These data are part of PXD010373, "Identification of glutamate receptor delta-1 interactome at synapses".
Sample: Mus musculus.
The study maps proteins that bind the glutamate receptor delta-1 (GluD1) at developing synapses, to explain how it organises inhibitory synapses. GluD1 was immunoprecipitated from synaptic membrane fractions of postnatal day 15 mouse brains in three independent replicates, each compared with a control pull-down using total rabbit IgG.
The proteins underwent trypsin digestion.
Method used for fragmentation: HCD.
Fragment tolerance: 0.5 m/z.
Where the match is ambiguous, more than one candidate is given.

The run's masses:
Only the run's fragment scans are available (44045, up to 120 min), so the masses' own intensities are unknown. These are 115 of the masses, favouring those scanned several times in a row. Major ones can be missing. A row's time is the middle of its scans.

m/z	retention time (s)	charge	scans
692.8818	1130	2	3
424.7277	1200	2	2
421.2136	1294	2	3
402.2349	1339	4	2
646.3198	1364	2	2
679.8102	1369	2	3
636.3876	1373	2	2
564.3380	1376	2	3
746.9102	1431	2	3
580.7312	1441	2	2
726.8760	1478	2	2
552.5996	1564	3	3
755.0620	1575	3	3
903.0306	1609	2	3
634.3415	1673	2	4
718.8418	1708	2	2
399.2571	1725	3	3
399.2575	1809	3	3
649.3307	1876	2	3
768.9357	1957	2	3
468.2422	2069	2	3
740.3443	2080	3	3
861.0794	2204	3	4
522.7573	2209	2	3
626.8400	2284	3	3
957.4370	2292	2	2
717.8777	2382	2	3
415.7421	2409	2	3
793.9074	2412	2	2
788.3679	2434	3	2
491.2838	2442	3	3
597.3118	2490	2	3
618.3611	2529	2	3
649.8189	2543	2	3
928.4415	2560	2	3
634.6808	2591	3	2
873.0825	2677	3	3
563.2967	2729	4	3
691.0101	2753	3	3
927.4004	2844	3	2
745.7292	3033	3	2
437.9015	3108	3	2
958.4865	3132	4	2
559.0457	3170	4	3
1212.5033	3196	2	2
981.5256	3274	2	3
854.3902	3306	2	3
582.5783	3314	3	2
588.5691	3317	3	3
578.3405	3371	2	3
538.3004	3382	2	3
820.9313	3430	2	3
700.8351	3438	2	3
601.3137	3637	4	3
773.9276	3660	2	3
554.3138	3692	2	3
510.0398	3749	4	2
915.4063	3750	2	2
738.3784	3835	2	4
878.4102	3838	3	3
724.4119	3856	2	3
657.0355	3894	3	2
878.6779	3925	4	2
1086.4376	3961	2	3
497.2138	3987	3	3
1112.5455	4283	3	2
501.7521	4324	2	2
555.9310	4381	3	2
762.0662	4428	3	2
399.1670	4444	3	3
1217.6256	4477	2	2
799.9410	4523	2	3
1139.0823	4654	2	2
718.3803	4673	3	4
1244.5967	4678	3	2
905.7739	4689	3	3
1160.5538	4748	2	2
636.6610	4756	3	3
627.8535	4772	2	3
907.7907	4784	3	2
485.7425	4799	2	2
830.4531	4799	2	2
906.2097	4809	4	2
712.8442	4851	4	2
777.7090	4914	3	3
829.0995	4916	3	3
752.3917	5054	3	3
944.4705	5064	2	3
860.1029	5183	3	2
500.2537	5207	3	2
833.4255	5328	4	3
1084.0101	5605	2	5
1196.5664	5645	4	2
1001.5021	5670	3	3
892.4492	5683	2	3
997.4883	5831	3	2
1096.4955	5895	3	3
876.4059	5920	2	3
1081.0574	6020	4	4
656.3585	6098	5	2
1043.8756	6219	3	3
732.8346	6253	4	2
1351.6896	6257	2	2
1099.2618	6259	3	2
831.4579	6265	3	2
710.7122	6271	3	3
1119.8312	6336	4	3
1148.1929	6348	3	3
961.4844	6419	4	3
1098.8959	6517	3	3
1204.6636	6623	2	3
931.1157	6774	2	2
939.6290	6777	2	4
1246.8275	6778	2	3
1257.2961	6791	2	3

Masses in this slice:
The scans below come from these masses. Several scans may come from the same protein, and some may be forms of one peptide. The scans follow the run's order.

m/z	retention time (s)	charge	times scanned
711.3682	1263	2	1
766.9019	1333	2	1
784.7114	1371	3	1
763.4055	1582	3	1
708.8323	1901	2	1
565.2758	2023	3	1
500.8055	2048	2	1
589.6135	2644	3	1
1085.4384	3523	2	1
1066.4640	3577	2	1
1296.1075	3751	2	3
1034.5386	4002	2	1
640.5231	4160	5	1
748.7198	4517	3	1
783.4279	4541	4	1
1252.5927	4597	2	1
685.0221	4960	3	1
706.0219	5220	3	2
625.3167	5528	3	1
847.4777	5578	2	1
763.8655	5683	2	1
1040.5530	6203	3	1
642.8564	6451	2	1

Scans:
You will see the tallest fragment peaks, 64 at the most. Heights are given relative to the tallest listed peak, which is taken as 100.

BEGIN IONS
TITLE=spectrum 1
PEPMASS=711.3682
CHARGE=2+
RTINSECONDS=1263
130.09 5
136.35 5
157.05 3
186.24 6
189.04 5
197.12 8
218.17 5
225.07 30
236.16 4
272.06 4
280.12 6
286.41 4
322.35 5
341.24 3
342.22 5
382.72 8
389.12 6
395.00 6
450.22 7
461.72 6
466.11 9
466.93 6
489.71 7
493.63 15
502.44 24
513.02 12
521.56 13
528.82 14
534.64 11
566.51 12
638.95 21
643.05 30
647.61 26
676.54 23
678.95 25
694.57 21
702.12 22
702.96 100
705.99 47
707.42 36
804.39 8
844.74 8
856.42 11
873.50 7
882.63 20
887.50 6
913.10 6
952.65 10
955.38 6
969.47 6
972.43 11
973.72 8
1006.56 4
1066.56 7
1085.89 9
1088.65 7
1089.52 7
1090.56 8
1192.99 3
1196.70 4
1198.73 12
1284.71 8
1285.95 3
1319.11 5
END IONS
Identified fragments: 130.09 is y1-NH3, 197.12 is a2, 225.07 is b2, 450.22 is y3, 566.51 is b5, 643.05 is y11++, 702.12 is parent-H2O++, 856.42 is y7, 972.43 is b9, 1066.56 is y9-H2O, 1284.71 is y11
Candidate peptides:
1. HSLEVGHPDFRK (probable)
From: Microtubule-associated serine/threonine-protein kinase 1 (Mast1, Q9R1L5)

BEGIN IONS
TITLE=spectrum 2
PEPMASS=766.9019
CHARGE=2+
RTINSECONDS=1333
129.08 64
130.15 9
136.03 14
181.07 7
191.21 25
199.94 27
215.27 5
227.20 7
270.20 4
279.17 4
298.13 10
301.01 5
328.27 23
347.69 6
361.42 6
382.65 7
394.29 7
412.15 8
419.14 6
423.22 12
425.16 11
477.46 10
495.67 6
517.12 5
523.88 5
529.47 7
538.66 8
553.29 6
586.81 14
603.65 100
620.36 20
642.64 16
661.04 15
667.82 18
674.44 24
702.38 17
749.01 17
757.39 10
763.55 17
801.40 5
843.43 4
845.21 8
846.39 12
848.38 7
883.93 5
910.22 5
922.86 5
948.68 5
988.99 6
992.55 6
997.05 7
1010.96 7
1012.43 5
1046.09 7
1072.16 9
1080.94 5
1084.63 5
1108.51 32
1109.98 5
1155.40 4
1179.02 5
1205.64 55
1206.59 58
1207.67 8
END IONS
Identified fragments: 129.08 is y1-H2O, 199.94 is b2, 328.27 is b3, 361.42 is y3, 425.16 is b4, 586.81 is b11++, 603.65 is y11++, 667.82 is y12++, 1108.51 is y10, 1155.40 is b11-NH3, 1205.64 is y11
Candidate peptides:
1. AKKPPGESDFDTIK (confident)
From: Microtubule-associated serine/threonine-protein kinase 1 (Mast1, Q9R1L5)

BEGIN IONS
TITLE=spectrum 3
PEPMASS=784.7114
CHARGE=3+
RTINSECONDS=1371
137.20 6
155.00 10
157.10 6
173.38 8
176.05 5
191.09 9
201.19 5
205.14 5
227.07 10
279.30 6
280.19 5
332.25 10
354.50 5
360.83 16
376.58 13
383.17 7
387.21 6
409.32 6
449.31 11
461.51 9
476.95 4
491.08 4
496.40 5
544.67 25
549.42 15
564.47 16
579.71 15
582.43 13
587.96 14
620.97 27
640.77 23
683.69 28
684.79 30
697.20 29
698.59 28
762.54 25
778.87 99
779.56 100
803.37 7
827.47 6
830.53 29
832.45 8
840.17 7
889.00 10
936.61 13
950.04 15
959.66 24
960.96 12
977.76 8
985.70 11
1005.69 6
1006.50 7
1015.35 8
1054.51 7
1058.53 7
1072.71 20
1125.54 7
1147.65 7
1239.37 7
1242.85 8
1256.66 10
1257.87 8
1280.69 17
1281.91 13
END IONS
Identified fragments: 332.25 is b6++, 360.83 is b7++, 409.32 is b8++, 549.42 is b5, 640.77 is y12++, 684.79 is y13++, 778.87 is parent-H2O+++, 830.53 is y8, 950.04 is b19++, 959.66 is y9, 985.70 is b10 or b20++, 1072.71 is b11, 1256.66 is b13, 1280.69 is y12
Candidate peptides:
1. RSAAYNGPPASPSHETGAFAHAR (confident)
From: Serine/threonine-protein kinase MARK1 (Mark1, Q8VHJ5)

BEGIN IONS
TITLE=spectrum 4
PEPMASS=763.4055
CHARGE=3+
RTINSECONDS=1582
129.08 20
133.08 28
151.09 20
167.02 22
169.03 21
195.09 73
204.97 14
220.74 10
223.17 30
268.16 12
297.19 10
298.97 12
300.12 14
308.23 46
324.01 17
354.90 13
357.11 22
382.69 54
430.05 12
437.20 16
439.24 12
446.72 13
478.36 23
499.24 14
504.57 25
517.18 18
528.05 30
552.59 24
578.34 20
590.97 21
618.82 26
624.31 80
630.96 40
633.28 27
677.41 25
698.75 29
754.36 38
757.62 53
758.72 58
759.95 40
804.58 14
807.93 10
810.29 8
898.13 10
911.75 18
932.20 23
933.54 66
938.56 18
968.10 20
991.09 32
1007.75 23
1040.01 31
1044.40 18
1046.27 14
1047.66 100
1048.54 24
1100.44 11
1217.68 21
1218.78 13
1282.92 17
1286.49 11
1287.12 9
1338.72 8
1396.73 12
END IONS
Identified fragments: 167.02 is a2, 195.09 is b2, 308.23 is b3, 382.69 is b7++ or y6++, 504.57 is y8++, 528.05 is b9++, 698.75 is b12++ or y17+++, 757.62 is parent-H2O+++, 898.13 is y14++, 933.54 is y15++, 991.09 is y16++, 1007.75 is y8, 1047.66 is y17++, 1396.73 is b12
Candidate peptides:
1. GHIDALRYQINDKPHNQIR (probable)
From: Large ribosomal subunit protein mL65 (Mrps30, Q9D0G0)

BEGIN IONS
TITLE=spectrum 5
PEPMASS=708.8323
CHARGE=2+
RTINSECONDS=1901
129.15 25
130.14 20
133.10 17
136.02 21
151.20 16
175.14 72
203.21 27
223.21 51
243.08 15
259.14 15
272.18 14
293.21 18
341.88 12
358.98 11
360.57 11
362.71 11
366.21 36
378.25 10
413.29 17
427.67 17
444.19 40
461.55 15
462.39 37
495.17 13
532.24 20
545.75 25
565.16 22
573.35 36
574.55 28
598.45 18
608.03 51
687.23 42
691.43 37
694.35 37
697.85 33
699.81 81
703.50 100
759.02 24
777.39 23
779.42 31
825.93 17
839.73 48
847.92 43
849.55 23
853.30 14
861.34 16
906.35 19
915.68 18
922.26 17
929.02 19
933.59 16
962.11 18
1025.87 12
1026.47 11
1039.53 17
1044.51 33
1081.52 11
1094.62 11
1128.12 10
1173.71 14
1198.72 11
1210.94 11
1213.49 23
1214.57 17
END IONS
Identified fragments: 136.02 is immonium Y, 175.14 is y1 or a2, 203.21 is b2, 366.21 is b3, 444.19 is y3, 495.17 is b4, 573.35 is y4, 608.03 is y9++, 699.81 is parent-H2O++, 922.26 is y7
Candidate peptides:
1. MAYEYADERLR (confident)
From: Small ribosomal subunit protein uS14m (Mrps14, Q9CR88)

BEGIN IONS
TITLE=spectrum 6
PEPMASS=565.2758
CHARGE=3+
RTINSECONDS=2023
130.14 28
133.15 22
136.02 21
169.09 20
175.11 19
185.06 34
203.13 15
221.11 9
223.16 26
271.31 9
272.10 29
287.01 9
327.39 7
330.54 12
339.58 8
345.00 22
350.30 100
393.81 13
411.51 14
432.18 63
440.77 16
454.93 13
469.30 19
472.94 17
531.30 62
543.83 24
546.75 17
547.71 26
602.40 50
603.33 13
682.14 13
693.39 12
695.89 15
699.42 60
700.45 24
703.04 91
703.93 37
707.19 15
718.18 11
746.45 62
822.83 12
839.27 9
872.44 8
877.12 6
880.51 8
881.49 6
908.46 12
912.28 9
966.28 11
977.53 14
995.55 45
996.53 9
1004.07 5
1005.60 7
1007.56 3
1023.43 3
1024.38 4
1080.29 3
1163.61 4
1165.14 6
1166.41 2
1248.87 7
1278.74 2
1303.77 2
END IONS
Identified fragments: 136.02 is immonium Y, 175.11 is y1, 185.06 is b2-H2O, 203.13 is b2, 272.10 is b3-H2O, 350.30 is y7++, 393.81 is y8++, 432.18 is y4, 454.93 is b8++, 469.30 is y13+++, 531.30 is y5, 546.75 is b10++, 602.40 is y6, 603.33 is y6 M+1, 699.42 is y7, 700.45 is y7 M+1, 703.04 is y13++, 746.45 is y14++, 908.46 is b8, 995.55 is b9, 996.53 is b9 M+1, 1163.61 is b11
Candidate peptides:
1. DSSPSRDYSPAVSGLR (confident)
From: Microtubule-associated serine/threonine-protein kinase 1 (Mast1, Q9R1L5)

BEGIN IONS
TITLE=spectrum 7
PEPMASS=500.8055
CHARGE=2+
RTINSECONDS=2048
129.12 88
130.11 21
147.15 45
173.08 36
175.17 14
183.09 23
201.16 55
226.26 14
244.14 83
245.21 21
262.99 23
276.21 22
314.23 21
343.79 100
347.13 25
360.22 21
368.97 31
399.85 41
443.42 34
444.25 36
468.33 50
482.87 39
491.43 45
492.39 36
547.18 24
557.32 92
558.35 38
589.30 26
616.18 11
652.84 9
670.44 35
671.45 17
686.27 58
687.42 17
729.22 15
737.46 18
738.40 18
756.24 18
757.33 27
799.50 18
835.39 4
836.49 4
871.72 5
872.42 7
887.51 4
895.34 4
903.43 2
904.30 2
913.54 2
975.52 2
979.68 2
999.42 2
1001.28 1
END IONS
Identified fragments: 129.12 is y1-H2O, 147.15 is y1, 244.14 is y2, 444.25 is y4, 557.32 is y5, 558.35 is y5 M+1, 670.44 is b6, 671.45 is b6 M+1, 757.33 is b7
Candidate peptides:
1. VKESLISPK (probable)
From: Cardiomyopathy-associated protein 5 (Cmya5, Q70KF4)

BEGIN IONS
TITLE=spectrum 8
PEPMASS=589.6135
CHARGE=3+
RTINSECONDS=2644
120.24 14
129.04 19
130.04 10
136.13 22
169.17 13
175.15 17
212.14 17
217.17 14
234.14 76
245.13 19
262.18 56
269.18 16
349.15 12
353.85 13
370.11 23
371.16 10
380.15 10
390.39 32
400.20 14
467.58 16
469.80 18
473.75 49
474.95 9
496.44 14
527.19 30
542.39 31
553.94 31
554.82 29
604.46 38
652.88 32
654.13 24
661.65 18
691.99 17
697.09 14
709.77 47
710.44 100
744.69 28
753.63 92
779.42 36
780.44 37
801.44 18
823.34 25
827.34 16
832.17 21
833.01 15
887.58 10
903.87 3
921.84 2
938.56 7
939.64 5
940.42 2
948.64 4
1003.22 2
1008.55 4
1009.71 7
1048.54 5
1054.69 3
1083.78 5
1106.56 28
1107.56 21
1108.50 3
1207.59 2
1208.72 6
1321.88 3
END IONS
Identified fragments: 120.24 is immonium F, 175.15 is y1, 234.14 is a2, 245.13 is b2-NH3 or y2-NH3, 262.18 is y2 or b2, 349.15 is y3 or b3, 469.80 is y8++, 473.75 is y13+++, 496.44 is y9-H2O++, 542.39 is b5-H2O, 553.94 is y10++, 604.46 is y11++, 661.65 is y12++, 709.77 is y13++ or b13++, 753.63 is y14++ or b14++, 801.44 is y7, 827.34 is y15++, 938.56 is y8, 939.64 is y8 M+1, 1009.71 is y9, 1106.56 is y10, 1107.56 is y10 M+1, 1207.59 is y11, 1321.88 is y12
Candidate peptides:
1. NFSPNTPAHFSFASSR (confident)
From: Microtubule-associated serine/threonine-protein kinase 1 (Mast1, Q9R1L5)

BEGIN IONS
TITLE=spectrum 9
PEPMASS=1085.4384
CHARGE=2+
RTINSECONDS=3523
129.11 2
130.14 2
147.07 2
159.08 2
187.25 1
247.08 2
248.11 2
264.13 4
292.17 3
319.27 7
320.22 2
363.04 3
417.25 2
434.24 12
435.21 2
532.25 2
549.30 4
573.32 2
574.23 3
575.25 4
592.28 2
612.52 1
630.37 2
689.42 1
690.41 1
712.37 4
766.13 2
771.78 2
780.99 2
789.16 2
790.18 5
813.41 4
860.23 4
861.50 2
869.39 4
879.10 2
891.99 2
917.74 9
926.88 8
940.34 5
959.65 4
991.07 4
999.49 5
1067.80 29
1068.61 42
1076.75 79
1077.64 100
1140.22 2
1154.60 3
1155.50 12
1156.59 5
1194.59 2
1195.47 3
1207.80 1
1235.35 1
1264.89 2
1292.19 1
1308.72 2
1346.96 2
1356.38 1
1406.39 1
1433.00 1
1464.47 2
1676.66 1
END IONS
Identified fragments: 147.07 is y1, 248.11 is y2, 264.13 is a2, 292.17 is b2, 319.27 is y3, 417.25 is y4-NH3, 434.24 is y4, 435.21 is y4 M+1, 549.30 is y5, 574.23 is b5-H2O, 575.25 is b5-NH3, 592.28 is b5, 712.37 is y6, 780.99 is y14-H2O++, 813.41 is y7, 999.49 is y8, 1076.75 is parent-H2O++, 1155.50 is y10, 1156.59 is y10 M+1
Candidate peptides:
1. QYANDNGVDGVWTYDDATK + a calcium ion in place of two protons (+37.947 Da) (site open) (probable)
From: Immunoglobulin G-binding protein G (spg, P06654, Streptococcus sp.), a common contaminant

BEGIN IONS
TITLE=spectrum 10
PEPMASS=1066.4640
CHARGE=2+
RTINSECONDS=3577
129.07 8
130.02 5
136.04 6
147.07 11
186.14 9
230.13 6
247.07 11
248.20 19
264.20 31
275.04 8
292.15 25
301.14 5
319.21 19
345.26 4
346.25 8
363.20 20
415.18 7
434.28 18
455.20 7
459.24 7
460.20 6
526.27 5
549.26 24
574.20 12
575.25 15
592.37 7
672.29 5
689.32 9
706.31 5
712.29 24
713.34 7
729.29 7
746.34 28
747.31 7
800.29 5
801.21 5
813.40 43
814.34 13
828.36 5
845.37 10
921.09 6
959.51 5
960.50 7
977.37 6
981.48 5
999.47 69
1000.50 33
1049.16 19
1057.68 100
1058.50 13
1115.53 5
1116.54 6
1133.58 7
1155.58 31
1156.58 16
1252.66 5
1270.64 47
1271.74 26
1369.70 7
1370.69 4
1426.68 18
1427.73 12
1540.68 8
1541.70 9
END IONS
Relative to scan 9, the neutral mass is about 37.95 Da lighter. Shared peaks include that scan's y2, y3, y4, y5, y6, y7, y8 and y10.
Identified fragments: 129.07 is y1-H2O, 136.04 is immonium Y, 147.07 is y1, 230.13 is y2-H2O, 248.20 is y2, 264.20 is a2, 275.04 is b2-NH3, 292.15 is b2, 301.14 is y3-H2O, 319.21 is y3, 345.26 is b3-H2O, 346.25 is b3-NH3, 363.20 is b3, 434.28 is y4, 459.24 is b4-H2O, 549.26 is y5, 574.20 is b5-H2O, 575.25 is b5-NH3, 592.37 is b5, 689.32 is b6-NH3, 706.31 is b6, 712.29 is y6, 713.34 is y6 M+1, 746.34 is b7-NH3, 747.31 is b7-NH3 M+1, 813.40 is y7, 814.34 is y7 M+1, 828.36 is y15++, 845.37 is b8-NH3, 921.09 is y17++, 959.51 is b9-H2O, 960.50 is b9-NH3, 977.37 is b9, 981.48 is y8-H2O, 999.47 is y8, 1000.50 is y8 M+1, 1057.68 is parent-H2O++, 1115.53 is b11-H2O, 1116.54 is b11-NH3, 1133.58 is b11, 1155.58 is y10, 1156.58 is y10 M+1, 1252.66 is y11-H2O, 1270.64 is y11, 1271.74 is y11 M+1, 1369.70 is y12, 1370.69 is y12 M+1, 1426.68 is y13, 1427.73 is y13 M+1, 1540.68 is y14, 1541.70 is y14 M+1
Candidate peptides:
1. QYANDNGVDGVWTYDDATK (confident)
From: Immunoglobulin G-binding protein G (spg, P06654, Streptococcus sp.), a common contaminant

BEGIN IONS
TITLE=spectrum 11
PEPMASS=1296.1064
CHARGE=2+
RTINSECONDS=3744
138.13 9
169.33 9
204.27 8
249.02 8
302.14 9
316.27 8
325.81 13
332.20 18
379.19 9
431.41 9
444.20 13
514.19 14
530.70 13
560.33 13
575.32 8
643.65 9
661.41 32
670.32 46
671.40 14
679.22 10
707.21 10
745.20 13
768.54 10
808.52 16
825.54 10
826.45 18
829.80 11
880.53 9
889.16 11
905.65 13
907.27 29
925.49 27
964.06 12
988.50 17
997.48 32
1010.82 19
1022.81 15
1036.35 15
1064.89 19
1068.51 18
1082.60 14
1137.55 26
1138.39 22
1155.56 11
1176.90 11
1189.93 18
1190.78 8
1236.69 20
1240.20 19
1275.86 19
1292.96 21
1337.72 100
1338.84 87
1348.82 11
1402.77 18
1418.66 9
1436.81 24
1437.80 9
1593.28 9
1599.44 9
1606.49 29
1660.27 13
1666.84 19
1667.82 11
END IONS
Identified fragments: 249.02 is b2, 316.27 is y3, 332.20 is b3-H2O, 431.41 is b4-H2O, 444.20 is y4, 661.41 is b6-H2O, 670.32 is y6, 671.40 is y6 M+1, 679.22 is b6, 808.52 is b7-H2O, 826.45 is b7, 907.27 is b8-H2O, 925.49 is b8, 997.48 is y9, 1068.51 is y10, 1137.55 is b10-H2O, 1138.39 is b10-H2O M+1, 1155.56 is b10, 1236.69 is b11-H2O, 1337.72 is y13, 1338.84 is y13 M+1, 1418.66 is y14-H2O, 1436.81 is y14, 1437.80 is y14 M+1, 1666.84 is y16, 1667.82 is y16 M+1
Candidate peptides:
1. TFTVTEM(ox)VTEVPGDAPTEPEKPEA (confident)
From: Immunoglobulin G-binding protein G (spg, P06654, Streptococcus sp.), a common contaminant

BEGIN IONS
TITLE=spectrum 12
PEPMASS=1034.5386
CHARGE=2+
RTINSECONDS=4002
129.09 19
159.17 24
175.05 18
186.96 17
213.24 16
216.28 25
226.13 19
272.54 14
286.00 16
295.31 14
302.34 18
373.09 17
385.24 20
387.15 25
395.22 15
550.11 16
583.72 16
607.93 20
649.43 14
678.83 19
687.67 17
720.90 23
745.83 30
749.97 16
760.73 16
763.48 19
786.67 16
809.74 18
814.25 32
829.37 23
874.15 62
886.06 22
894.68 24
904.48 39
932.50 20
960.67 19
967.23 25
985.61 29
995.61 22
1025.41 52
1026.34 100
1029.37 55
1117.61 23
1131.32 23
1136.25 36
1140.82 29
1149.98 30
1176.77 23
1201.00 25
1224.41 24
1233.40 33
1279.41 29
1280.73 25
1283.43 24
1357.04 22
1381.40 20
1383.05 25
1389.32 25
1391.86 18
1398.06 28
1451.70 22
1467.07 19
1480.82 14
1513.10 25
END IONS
Identified fragments: 175.05 is y1, 226.13 is b2-NH3, 385.24 is y3, 687.67 is b6, 894.68 is y8, 1025.41 is parent-H2O++, 1140.82 is y10, 1513.10 is y14
Candidate peptides:
1. QNLAEMGLAMDPNKAVPLR (probable)
From: Nucleolar protein 16 (Nop16, Q9CPT5)

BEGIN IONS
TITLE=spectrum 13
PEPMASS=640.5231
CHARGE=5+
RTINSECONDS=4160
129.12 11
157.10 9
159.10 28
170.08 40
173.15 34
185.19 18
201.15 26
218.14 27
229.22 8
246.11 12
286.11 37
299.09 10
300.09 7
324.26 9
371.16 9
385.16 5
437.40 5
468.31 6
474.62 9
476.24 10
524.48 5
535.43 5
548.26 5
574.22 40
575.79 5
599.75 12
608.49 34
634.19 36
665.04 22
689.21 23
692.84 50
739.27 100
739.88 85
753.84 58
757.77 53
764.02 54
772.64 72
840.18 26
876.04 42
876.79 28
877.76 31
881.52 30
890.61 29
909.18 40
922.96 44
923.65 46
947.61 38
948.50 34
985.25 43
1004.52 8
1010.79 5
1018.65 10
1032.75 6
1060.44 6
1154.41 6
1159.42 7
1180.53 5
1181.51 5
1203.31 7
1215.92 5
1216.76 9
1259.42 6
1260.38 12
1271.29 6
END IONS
Identified fragments: nothing assigned
Candidate peptides: no reliable match

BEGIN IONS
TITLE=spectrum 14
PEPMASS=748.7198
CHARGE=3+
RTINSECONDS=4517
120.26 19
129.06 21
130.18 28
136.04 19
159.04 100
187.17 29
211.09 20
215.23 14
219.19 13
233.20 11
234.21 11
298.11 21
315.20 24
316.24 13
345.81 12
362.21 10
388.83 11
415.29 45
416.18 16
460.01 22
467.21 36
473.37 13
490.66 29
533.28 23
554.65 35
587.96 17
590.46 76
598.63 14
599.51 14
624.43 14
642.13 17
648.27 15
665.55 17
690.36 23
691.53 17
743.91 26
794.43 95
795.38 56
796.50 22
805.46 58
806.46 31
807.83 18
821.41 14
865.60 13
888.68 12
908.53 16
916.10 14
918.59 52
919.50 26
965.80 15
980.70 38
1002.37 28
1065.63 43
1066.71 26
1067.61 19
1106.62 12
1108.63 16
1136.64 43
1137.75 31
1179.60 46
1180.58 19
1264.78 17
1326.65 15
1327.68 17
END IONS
Identified fragments: 120.26 is immonium F, 129.06 is a1 or y1-H2O, 136.04 is immonium Y, 159.04 is immonium W, 345.81 is y6++, 362.21 is y3, 460.01 is y8++, 467.21 is b3, 533.28 is y9++, 554.65 is b8++, 590.46 is b9++, 690.36 is y6, 794.43 is b6, 795.38 is b6 M+1, 805.46 is y7, 806.46 is y7 M+1, 821.41 is b13++, 918.59 is y8, 919.50 is y8 M+1, 1065.63 is y9, 1066.71 is y9 M+1, 1108.63 is b8, 1136.64 is y10, 1137.75 is y10 M+1, 1179.60 is b9, 1180.58 is b9 M+1, 1264.78 is y11, 1326.65 is b10
Candidate peptides:
1. RFYPTEWQAFIDSLQSKK (confident)
From: Nucleolar protein 16 (Nop16, Q9CPT5)

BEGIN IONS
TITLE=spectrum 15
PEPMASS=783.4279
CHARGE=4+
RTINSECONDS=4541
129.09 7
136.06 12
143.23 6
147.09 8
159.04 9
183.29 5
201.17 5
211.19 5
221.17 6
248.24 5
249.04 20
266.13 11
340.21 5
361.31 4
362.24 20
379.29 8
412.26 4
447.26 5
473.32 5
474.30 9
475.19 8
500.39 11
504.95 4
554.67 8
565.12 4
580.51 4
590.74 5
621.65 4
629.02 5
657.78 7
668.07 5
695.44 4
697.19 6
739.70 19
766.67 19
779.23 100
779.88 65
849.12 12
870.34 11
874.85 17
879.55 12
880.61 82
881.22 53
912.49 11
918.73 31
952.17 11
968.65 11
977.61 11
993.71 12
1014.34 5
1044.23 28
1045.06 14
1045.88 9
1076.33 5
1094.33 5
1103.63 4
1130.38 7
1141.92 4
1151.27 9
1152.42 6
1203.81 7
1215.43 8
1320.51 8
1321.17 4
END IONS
Identified fragments: 129.09 is y1-H2O, 147.09 is y1, 159.04 is immonium W, 248.24 is b2-H2O, 249.04 is b2-NH3, 266.13 is b2, 361.31 is b3-H2O, 362.24 is b3-NH3, 379.29 is b3, 473.32 is b8++, 474.30 is b4-H2O, 500.39 is y8++, 779.88 is y13++, 879.55 is y15++, 880.61 is y23+++, 993.71 is y17++, 1044.23 is y18++, 1215.43 is y21++, 1320.51 is y23++
Candidate peptides:
1. QHIIPLENVTIDSIKDEGELRNGWLIK (confident)
From: Pleckstrin homology domain-containing family F member 2 (Plekhf2, Q91WB4)

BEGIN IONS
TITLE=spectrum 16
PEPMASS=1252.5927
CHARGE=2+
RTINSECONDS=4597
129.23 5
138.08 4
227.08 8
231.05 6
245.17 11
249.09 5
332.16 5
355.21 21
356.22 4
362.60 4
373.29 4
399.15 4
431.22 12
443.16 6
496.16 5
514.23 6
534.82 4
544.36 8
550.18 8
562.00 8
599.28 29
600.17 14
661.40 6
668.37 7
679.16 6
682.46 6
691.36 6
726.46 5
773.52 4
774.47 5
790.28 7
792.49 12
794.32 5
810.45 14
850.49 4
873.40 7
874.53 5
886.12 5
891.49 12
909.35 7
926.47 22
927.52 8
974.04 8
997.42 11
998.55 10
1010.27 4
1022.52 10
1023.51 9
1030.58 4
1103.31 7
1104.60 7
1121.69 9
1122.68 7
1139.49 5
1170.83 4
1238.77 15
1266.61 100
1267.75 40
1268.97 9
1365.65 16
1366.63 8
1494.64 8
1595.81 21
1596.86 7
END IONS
Identified fragments: 227.08 is y2-H2O, 231.05 is b2-H2O, 245.17 is y2, 249.09 is b2, 332.16 is b3-H2O, 355.21 is y3-H2O, 373.29 is y3, 431.22 is b4-H2O, 550.18 is b5, 599.28 is y5, 600.17 is y5 M+1, 661.40 is b6-H2O, 679.16 is b6, 792.49 is b7-H2O, 810.45 is b7, 891.49 is b8-H2O, 926.47 is y8, 927.52 is y8 M+1, 997.42 is y9, 1121.69 is b10-H2O or b21-H2O++, 1139.49 is b10, 1238.77 is b11, 1266.61 is y12, 1267.75 is y12 M+1, 1365.65 is y13, 1366.63 is y13 M+1, 1494.64 is y14, 1595.81 is y15, 1596.86 is y15 M+1
Candidate peptides:
1. TFTVTEMVTEVPGDAPTEPEKPE (confident)
From: Immunoglobulin G-binding protein G (spg, P06654, Streptococcus sp.), a common contaminant

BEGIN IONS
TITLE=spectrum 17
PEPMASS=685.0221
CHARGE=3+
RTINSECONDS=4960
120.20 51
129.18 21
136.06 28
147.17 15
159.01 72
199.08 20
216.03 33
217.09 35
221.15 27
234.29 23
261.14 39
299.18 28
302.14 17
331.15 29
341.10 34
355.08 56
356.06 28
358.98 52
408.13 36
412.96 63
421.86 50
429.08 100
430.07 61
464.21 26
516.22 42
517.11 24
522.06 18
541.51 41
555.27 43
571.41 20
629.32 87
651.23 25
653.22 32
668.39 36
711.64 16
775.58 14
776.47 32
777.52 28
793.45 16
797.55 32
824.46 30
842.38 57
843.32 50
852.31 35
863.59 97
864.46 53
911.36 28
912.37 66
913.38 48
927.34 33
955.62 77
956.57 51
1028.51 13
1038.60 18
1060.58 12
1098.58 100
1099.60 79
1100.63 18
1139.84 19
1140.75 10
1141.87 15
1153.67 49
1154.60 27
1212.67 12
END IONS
Identified fragments: 120.20 is immonium F, 147.17 is y1, 159.01 is immonium W, 261.14 is y2, 408.13 is y3, 421.86 is b8++, 555.27 is y4, 571.41 is b10++, 629.32 is b11++, 651.23 is y5-NH3, 668.39 is y5, 797.55 is y6, 824.46 is b8-H2O, 842.38 is b8 or y13++, 912.37 is y7, 913.38 is y7 M+1, 1098.58 is y8, 1099.60 is y8 M+1
Candidate peptides:
1. SGIIRNNSIWDELFFNK (confident)
From: Long-chain-fatty-acid--CoA ligase 6 (Acsl6, Q91WC3)

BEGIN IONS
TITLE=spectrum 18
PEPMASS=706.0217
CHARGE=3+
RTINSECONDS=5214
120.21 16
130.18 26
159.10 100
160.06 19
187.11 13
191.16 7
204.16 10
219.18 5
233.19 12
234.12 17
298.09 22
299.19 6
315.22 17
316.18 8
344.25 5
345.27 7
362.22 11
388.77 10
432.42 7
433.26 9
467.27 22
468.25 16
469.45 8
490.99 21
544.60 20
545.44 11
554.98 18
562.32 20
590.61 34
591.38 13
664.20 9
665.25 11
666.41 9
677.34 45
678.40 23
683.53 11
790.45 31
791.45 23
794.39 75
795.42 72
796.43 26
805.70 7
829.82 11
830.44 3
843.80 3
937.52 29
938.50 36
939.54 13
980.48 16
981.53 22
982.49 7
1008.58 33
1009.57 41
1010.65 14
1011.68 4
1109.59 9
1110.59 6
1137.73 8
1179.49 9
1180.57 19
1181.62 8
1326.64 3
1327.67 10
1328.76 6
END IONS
Compared with scan 14, the neutral mass is about 128.09 Da lighter. The peaks in common include that scan's b3, b6, b8++, b9, b9++ and b10. Shifted by that mass: scan 14's y3 to 234.12 (y2 here), y6 to 562.32 (y5 here), y7 to 677.34 (y6 here), y8 to 790.45 (y7 here), y9 to 937.52 (y8 here).
Identified fragments: 120.21 is immonium F, 130.18 is y1-NH3, 159.10 is immonium W, 234.12 is y2, 344.25 is y3-H2O, 345.27 is y3-NH3, 362.22 is y3, 467.27 is b3, 490.99 is b7++, 554.98 is b8++, 562.32 is y5, 590.61 is b9++, 664.20 is b10++, 665.25 is b5, 677.34 is y6, 678.40 is y6 M+1, 790.45 is y7, 794.39 is b6, 937.52 is y8, 980.48 is b7 or y16++, 1008.58 is y9, 1179.49 is b9, 1326.64 is b10
Candidate peptides:
1. RFYPTEWQAFIDSLQSK (confident)
From: Nucleolar protein 16 (Nop16, Q9CPT5)

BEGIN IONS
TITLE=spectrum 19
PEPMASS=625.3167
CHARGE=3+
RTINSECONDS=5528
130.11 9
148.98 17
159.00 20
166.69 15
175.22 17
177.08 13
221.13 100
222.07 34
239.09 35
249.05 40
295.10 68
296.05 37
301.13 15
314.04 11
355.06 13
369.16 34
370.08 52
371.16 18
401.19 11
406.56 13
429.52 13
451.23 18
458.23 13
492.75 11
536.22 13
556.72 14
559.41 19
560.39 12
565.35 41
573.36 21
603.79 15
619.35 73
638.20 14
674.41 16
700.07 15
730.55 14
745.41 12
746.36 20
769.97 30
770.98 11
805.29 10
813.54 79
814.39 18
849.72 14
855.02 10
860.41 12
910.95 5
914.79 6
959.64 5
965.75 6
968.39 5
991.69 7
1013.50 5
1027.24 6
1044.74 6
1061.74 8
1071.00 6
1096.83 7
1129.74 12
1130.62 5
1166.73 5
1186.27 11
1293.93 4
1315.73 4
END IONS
Identified fragments: 159.00 is immonium W, 175.22 is y1, 221.13 is a2, 249.05 is b2, 401.19 is y3, 451.23 is b7++, 458.23 is y4, 559.41 is y5, 565.35 is b9++, 619.35 is parent-H2O+++, 700.07 is b11-H2O++, 745.41 is y6, 769.97 is y12++, 813.54 is y13++, 860.41 is y7, 1129.74 is b9, 1130.62 is b9 M+1, 1315.73 is b10
Candidate peptides:
1. (pyro)-QHSFFRDLDWTGLLR (confident)
From: Microtubule-associated serine/threonine-protein kinase 1 (Mast1, Q9R1L5)

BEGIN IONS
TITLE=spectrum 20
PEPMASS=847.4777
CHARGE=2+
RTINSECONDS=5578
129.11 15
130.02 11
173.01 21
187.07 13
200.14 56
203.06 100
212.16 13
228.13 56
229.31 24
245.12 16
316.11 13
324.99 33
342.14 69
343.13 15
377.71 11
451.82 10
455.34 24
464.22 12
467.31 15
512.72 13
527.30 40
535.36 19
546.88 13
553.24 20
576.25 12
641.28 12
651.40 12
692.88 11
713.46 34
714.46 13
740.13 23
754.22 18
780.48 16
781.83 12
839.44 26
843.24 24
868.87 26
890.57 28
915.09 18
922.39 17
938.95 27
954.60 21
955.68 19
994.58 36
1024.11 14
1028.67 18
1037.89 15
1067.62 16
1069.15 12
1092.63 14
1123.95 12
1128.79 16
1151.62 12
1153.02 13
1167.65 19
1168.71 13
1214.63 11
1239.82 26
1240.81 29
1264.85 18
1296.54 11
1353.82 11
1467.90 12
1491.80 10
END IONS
Identified fragments: 200.14 is a2, 203.06 is y2, 228.13 is b2, 316.11 is y3, 342.14 is b3, 455.34 is b4, 527.30 is y5, 954.60 is y9, 1067.62 is y10, 1167.65 is b11, 1168.71 is b11 M+1, 1239.82 is y12, 1264.85 is b12, 1491.80 is b14
Candidate peptides:
1. NINIGDISIKVPNLPS (confident)
From: AP-3 complex subunit sigma-1 (Ap3s1, Q9DCR2)

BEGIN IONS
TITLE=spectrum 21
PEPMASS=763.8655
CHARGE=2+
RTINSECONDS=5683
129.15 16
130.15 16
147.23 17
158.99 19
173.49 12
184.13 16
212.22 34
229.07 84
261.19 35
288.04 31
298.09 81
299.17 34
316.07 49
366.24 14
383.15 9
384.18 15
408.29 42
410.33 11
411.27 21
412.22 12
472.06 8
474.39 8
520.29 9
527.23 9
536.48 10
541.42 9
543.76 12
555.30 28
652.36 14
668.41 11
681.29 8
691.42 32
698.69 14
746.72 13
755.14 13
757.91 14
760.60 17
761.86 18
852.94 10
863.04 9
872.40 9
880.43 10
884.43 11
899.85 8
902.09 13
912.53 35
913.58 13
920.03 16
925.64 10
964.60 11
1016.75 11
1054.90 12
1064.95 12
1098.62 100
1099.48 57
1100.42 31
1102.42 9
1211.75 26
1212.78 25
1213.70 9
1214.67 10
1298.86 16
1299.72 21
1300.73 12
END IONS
Compared with scan 17, the neutral mass is about 526.33 Da lighter. Recurring here: scan 17's y1, y2, y3, y4, y5, y7 and y8.
Identified fragments: 129.15 is y1-H2O, 147.23 is y1, 158.99 is immonium W, 212.22 is b2-NH3, 229.07 is b2, 261.19 is y2, 288.04 is a3, 298.09 is b3-H2O, 316.07 is b3, 408.29 is y3, 411.27 is b4-H2O, 555.30 is y4, 668.41 is y5, 755.14 is parent-H2O++, 912.53 is y7, 913.58 is y7 M+1, 1098.62 is y8, 1099.48 is y8 M+1, 1211.75 is y9, 1298.86 is y10
Candidate peptides:
1. NNSIWDELFFNK (confident)
From: Long-chain-fatty-acid--CoA ligase 6 (Acsl6, Q91WC3)

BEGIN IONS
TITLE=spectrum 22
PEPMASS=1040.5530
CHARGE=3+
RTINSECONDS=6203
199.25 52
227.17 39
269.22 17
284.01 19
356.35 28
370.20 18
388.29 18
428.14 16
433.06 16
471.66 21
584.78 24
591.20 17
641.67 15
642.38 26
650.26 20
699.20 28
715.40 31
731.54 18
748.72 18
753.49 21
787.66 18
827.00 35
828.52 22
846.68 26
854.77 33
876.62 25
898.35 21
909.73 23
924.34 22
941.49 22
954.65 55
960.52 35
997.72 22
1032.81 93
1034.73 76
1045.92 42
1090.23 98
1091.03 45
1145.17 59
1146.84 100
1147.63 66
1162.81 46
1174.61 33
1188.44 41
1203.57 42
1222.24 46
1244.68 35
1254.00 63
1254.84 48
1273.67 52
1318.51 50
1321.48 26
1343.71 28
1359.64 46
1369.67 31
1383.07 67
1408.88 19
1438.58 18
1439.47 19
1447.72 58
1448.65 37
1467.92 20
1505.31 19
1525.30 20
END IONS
Identified fragments: 199.25 is a2, 227.17 is b2, 356.35 is b3, 642.38 is y11++, 715.40 is b6, 827.00 is y15++, 828.52 is b7, 876.62 is y16++, 941.49 is b8, 954.65 is y17++, 960.52 is y8, 1032.81 is y19++, 1034.73 is parent-H2O+++, 1090.23 is y20++, 1146.84 is y21++, 1203.57 is y22++, 1254.00 is y23++, 1318.51 is y24++, 1383.07 is y25++, 1447.72 is y26++, 1467.92 is b13
Candidate peptides:
1. LLEEETLIDGVRVPGNTPLLFSTYVMGR (probable)
From: Cholesterol 24-hydroxylase (Cyp46a1, Q9WVK8)

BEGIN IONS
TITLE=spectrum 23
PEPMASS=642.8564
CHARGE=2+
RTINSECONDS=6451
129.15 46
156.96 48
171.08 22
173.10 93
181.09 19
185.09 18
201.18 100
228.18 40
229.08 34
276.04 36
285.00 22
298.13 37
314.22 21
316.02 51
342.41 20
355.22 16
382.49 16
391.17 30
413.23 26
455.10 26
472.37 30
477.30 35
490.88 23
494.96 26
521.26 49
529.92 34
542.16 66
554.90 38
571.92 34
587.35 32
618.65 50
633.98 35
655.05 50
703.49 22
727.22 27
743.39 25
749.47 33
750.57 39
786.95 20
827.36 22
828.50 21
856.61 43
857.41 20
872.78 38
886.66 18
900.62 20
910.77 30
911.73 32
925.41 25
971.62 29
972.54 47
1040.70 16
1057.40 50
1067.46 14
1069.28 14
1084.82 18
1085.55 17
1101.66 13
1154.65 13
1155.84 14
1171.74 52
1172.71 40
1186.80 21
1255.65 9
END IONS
Identified fragments: nothing assigned
Candidate peptides: no reliable match

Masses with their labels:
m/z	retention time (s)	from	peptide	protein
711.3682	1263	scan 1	HSLEVGHPDFRK	Mast1
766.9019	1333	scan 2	AKKPPGESDFDTIK	Mast1
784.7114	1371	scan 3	RSAAYNGPPASPSHETGAFAHAR	Mark1
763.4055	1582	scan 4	GHIDALRYQINDKPHNQIR	Mrps30
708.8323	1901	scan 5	MAYEYADERLR	Mrps14
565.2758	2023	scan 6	DSSPSRDYSPAVSGLR	Mast1
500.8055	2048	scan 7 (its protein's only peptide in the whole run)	VKESLISPK	Cmya5 (rests on one peptide)
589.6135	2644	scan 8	NFSPNTPAHFSFASSR	Mast1
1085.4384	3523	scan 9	QYANDNGVDGVWTYDDATK plus a calcium ion in place of two protons (+37.947 Da), site not determined	spg of Streptococcus sp., a contaminant
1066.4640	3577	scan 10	QYANDNGVDGVWTYDDATK	spg of Streptococcus sp., a contaminant
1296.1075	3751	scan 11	TFTVTEM(ox)VTEVPGDAPTEPEKPEA	spg of Streptococcus sp., a contaminant
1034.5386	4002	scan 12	QNLAEMGLAMDPNKAVPLR	Nop16
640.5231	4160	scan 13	no label	-
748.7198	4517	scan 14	RFYPTEWQAFIDSLQSKK	Nop16
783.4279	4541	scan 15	QHIIPLENVTIDSIKDEGELRNGWLIK	Plekhf2
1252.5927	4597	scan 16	TFTVTEMVTEVPGDAPTEPEKPE	spg of Streptococcus sp., a contaminant
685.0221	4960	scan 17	SGIIRNNSIWDELFFNK	Acsl6
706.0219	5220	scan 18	RFYPTEWQAFIDSLQSK	Nop16
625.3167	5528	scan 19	(pyro)-QHSFFRDLDWTGLLR	Mast1
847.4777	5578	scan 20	NINIGDISIKVPNLPS	Ap3s1
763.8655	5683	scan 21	NNSIWDELFFNK	Acsl6
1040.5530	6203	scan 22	LLEEETLIDGVRVPGNTPLLFSTYVMGR	Cyp46a1
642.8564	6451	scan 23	no label	-

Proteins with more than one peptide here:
- Scans 1, 2, 6, 8 and 19: 5 peptides of Microtubule-associated serine/threonine-protein kinase 1 (Mast1, Q9R1L5). These scans cover residues 67-82, 367-380, 645-659, 952-967 and 1287-1298 of its 1570 residues.
- Scans 9, 10, 11 and 16: 3 peptides of Immunoglobulin G-binding protein G (spg, P06654, Streptococcus sp.), a common contaminant. These scans cover residues 328-370 of its 448 residues.
- Scans 12, 14 and 18: 3 peptides of Nucleolar protein 16 (Nop16, Q9CPT5). These scans cover residues 51-69 and 157-174 of its 178 residues.
- Scans 17 and 21: 2 peptides of Long-chain-fatty-acid--CoA ligase 6 (Acsl6, Q91WC3). These scans cover residues 403-419 of its 697 residues.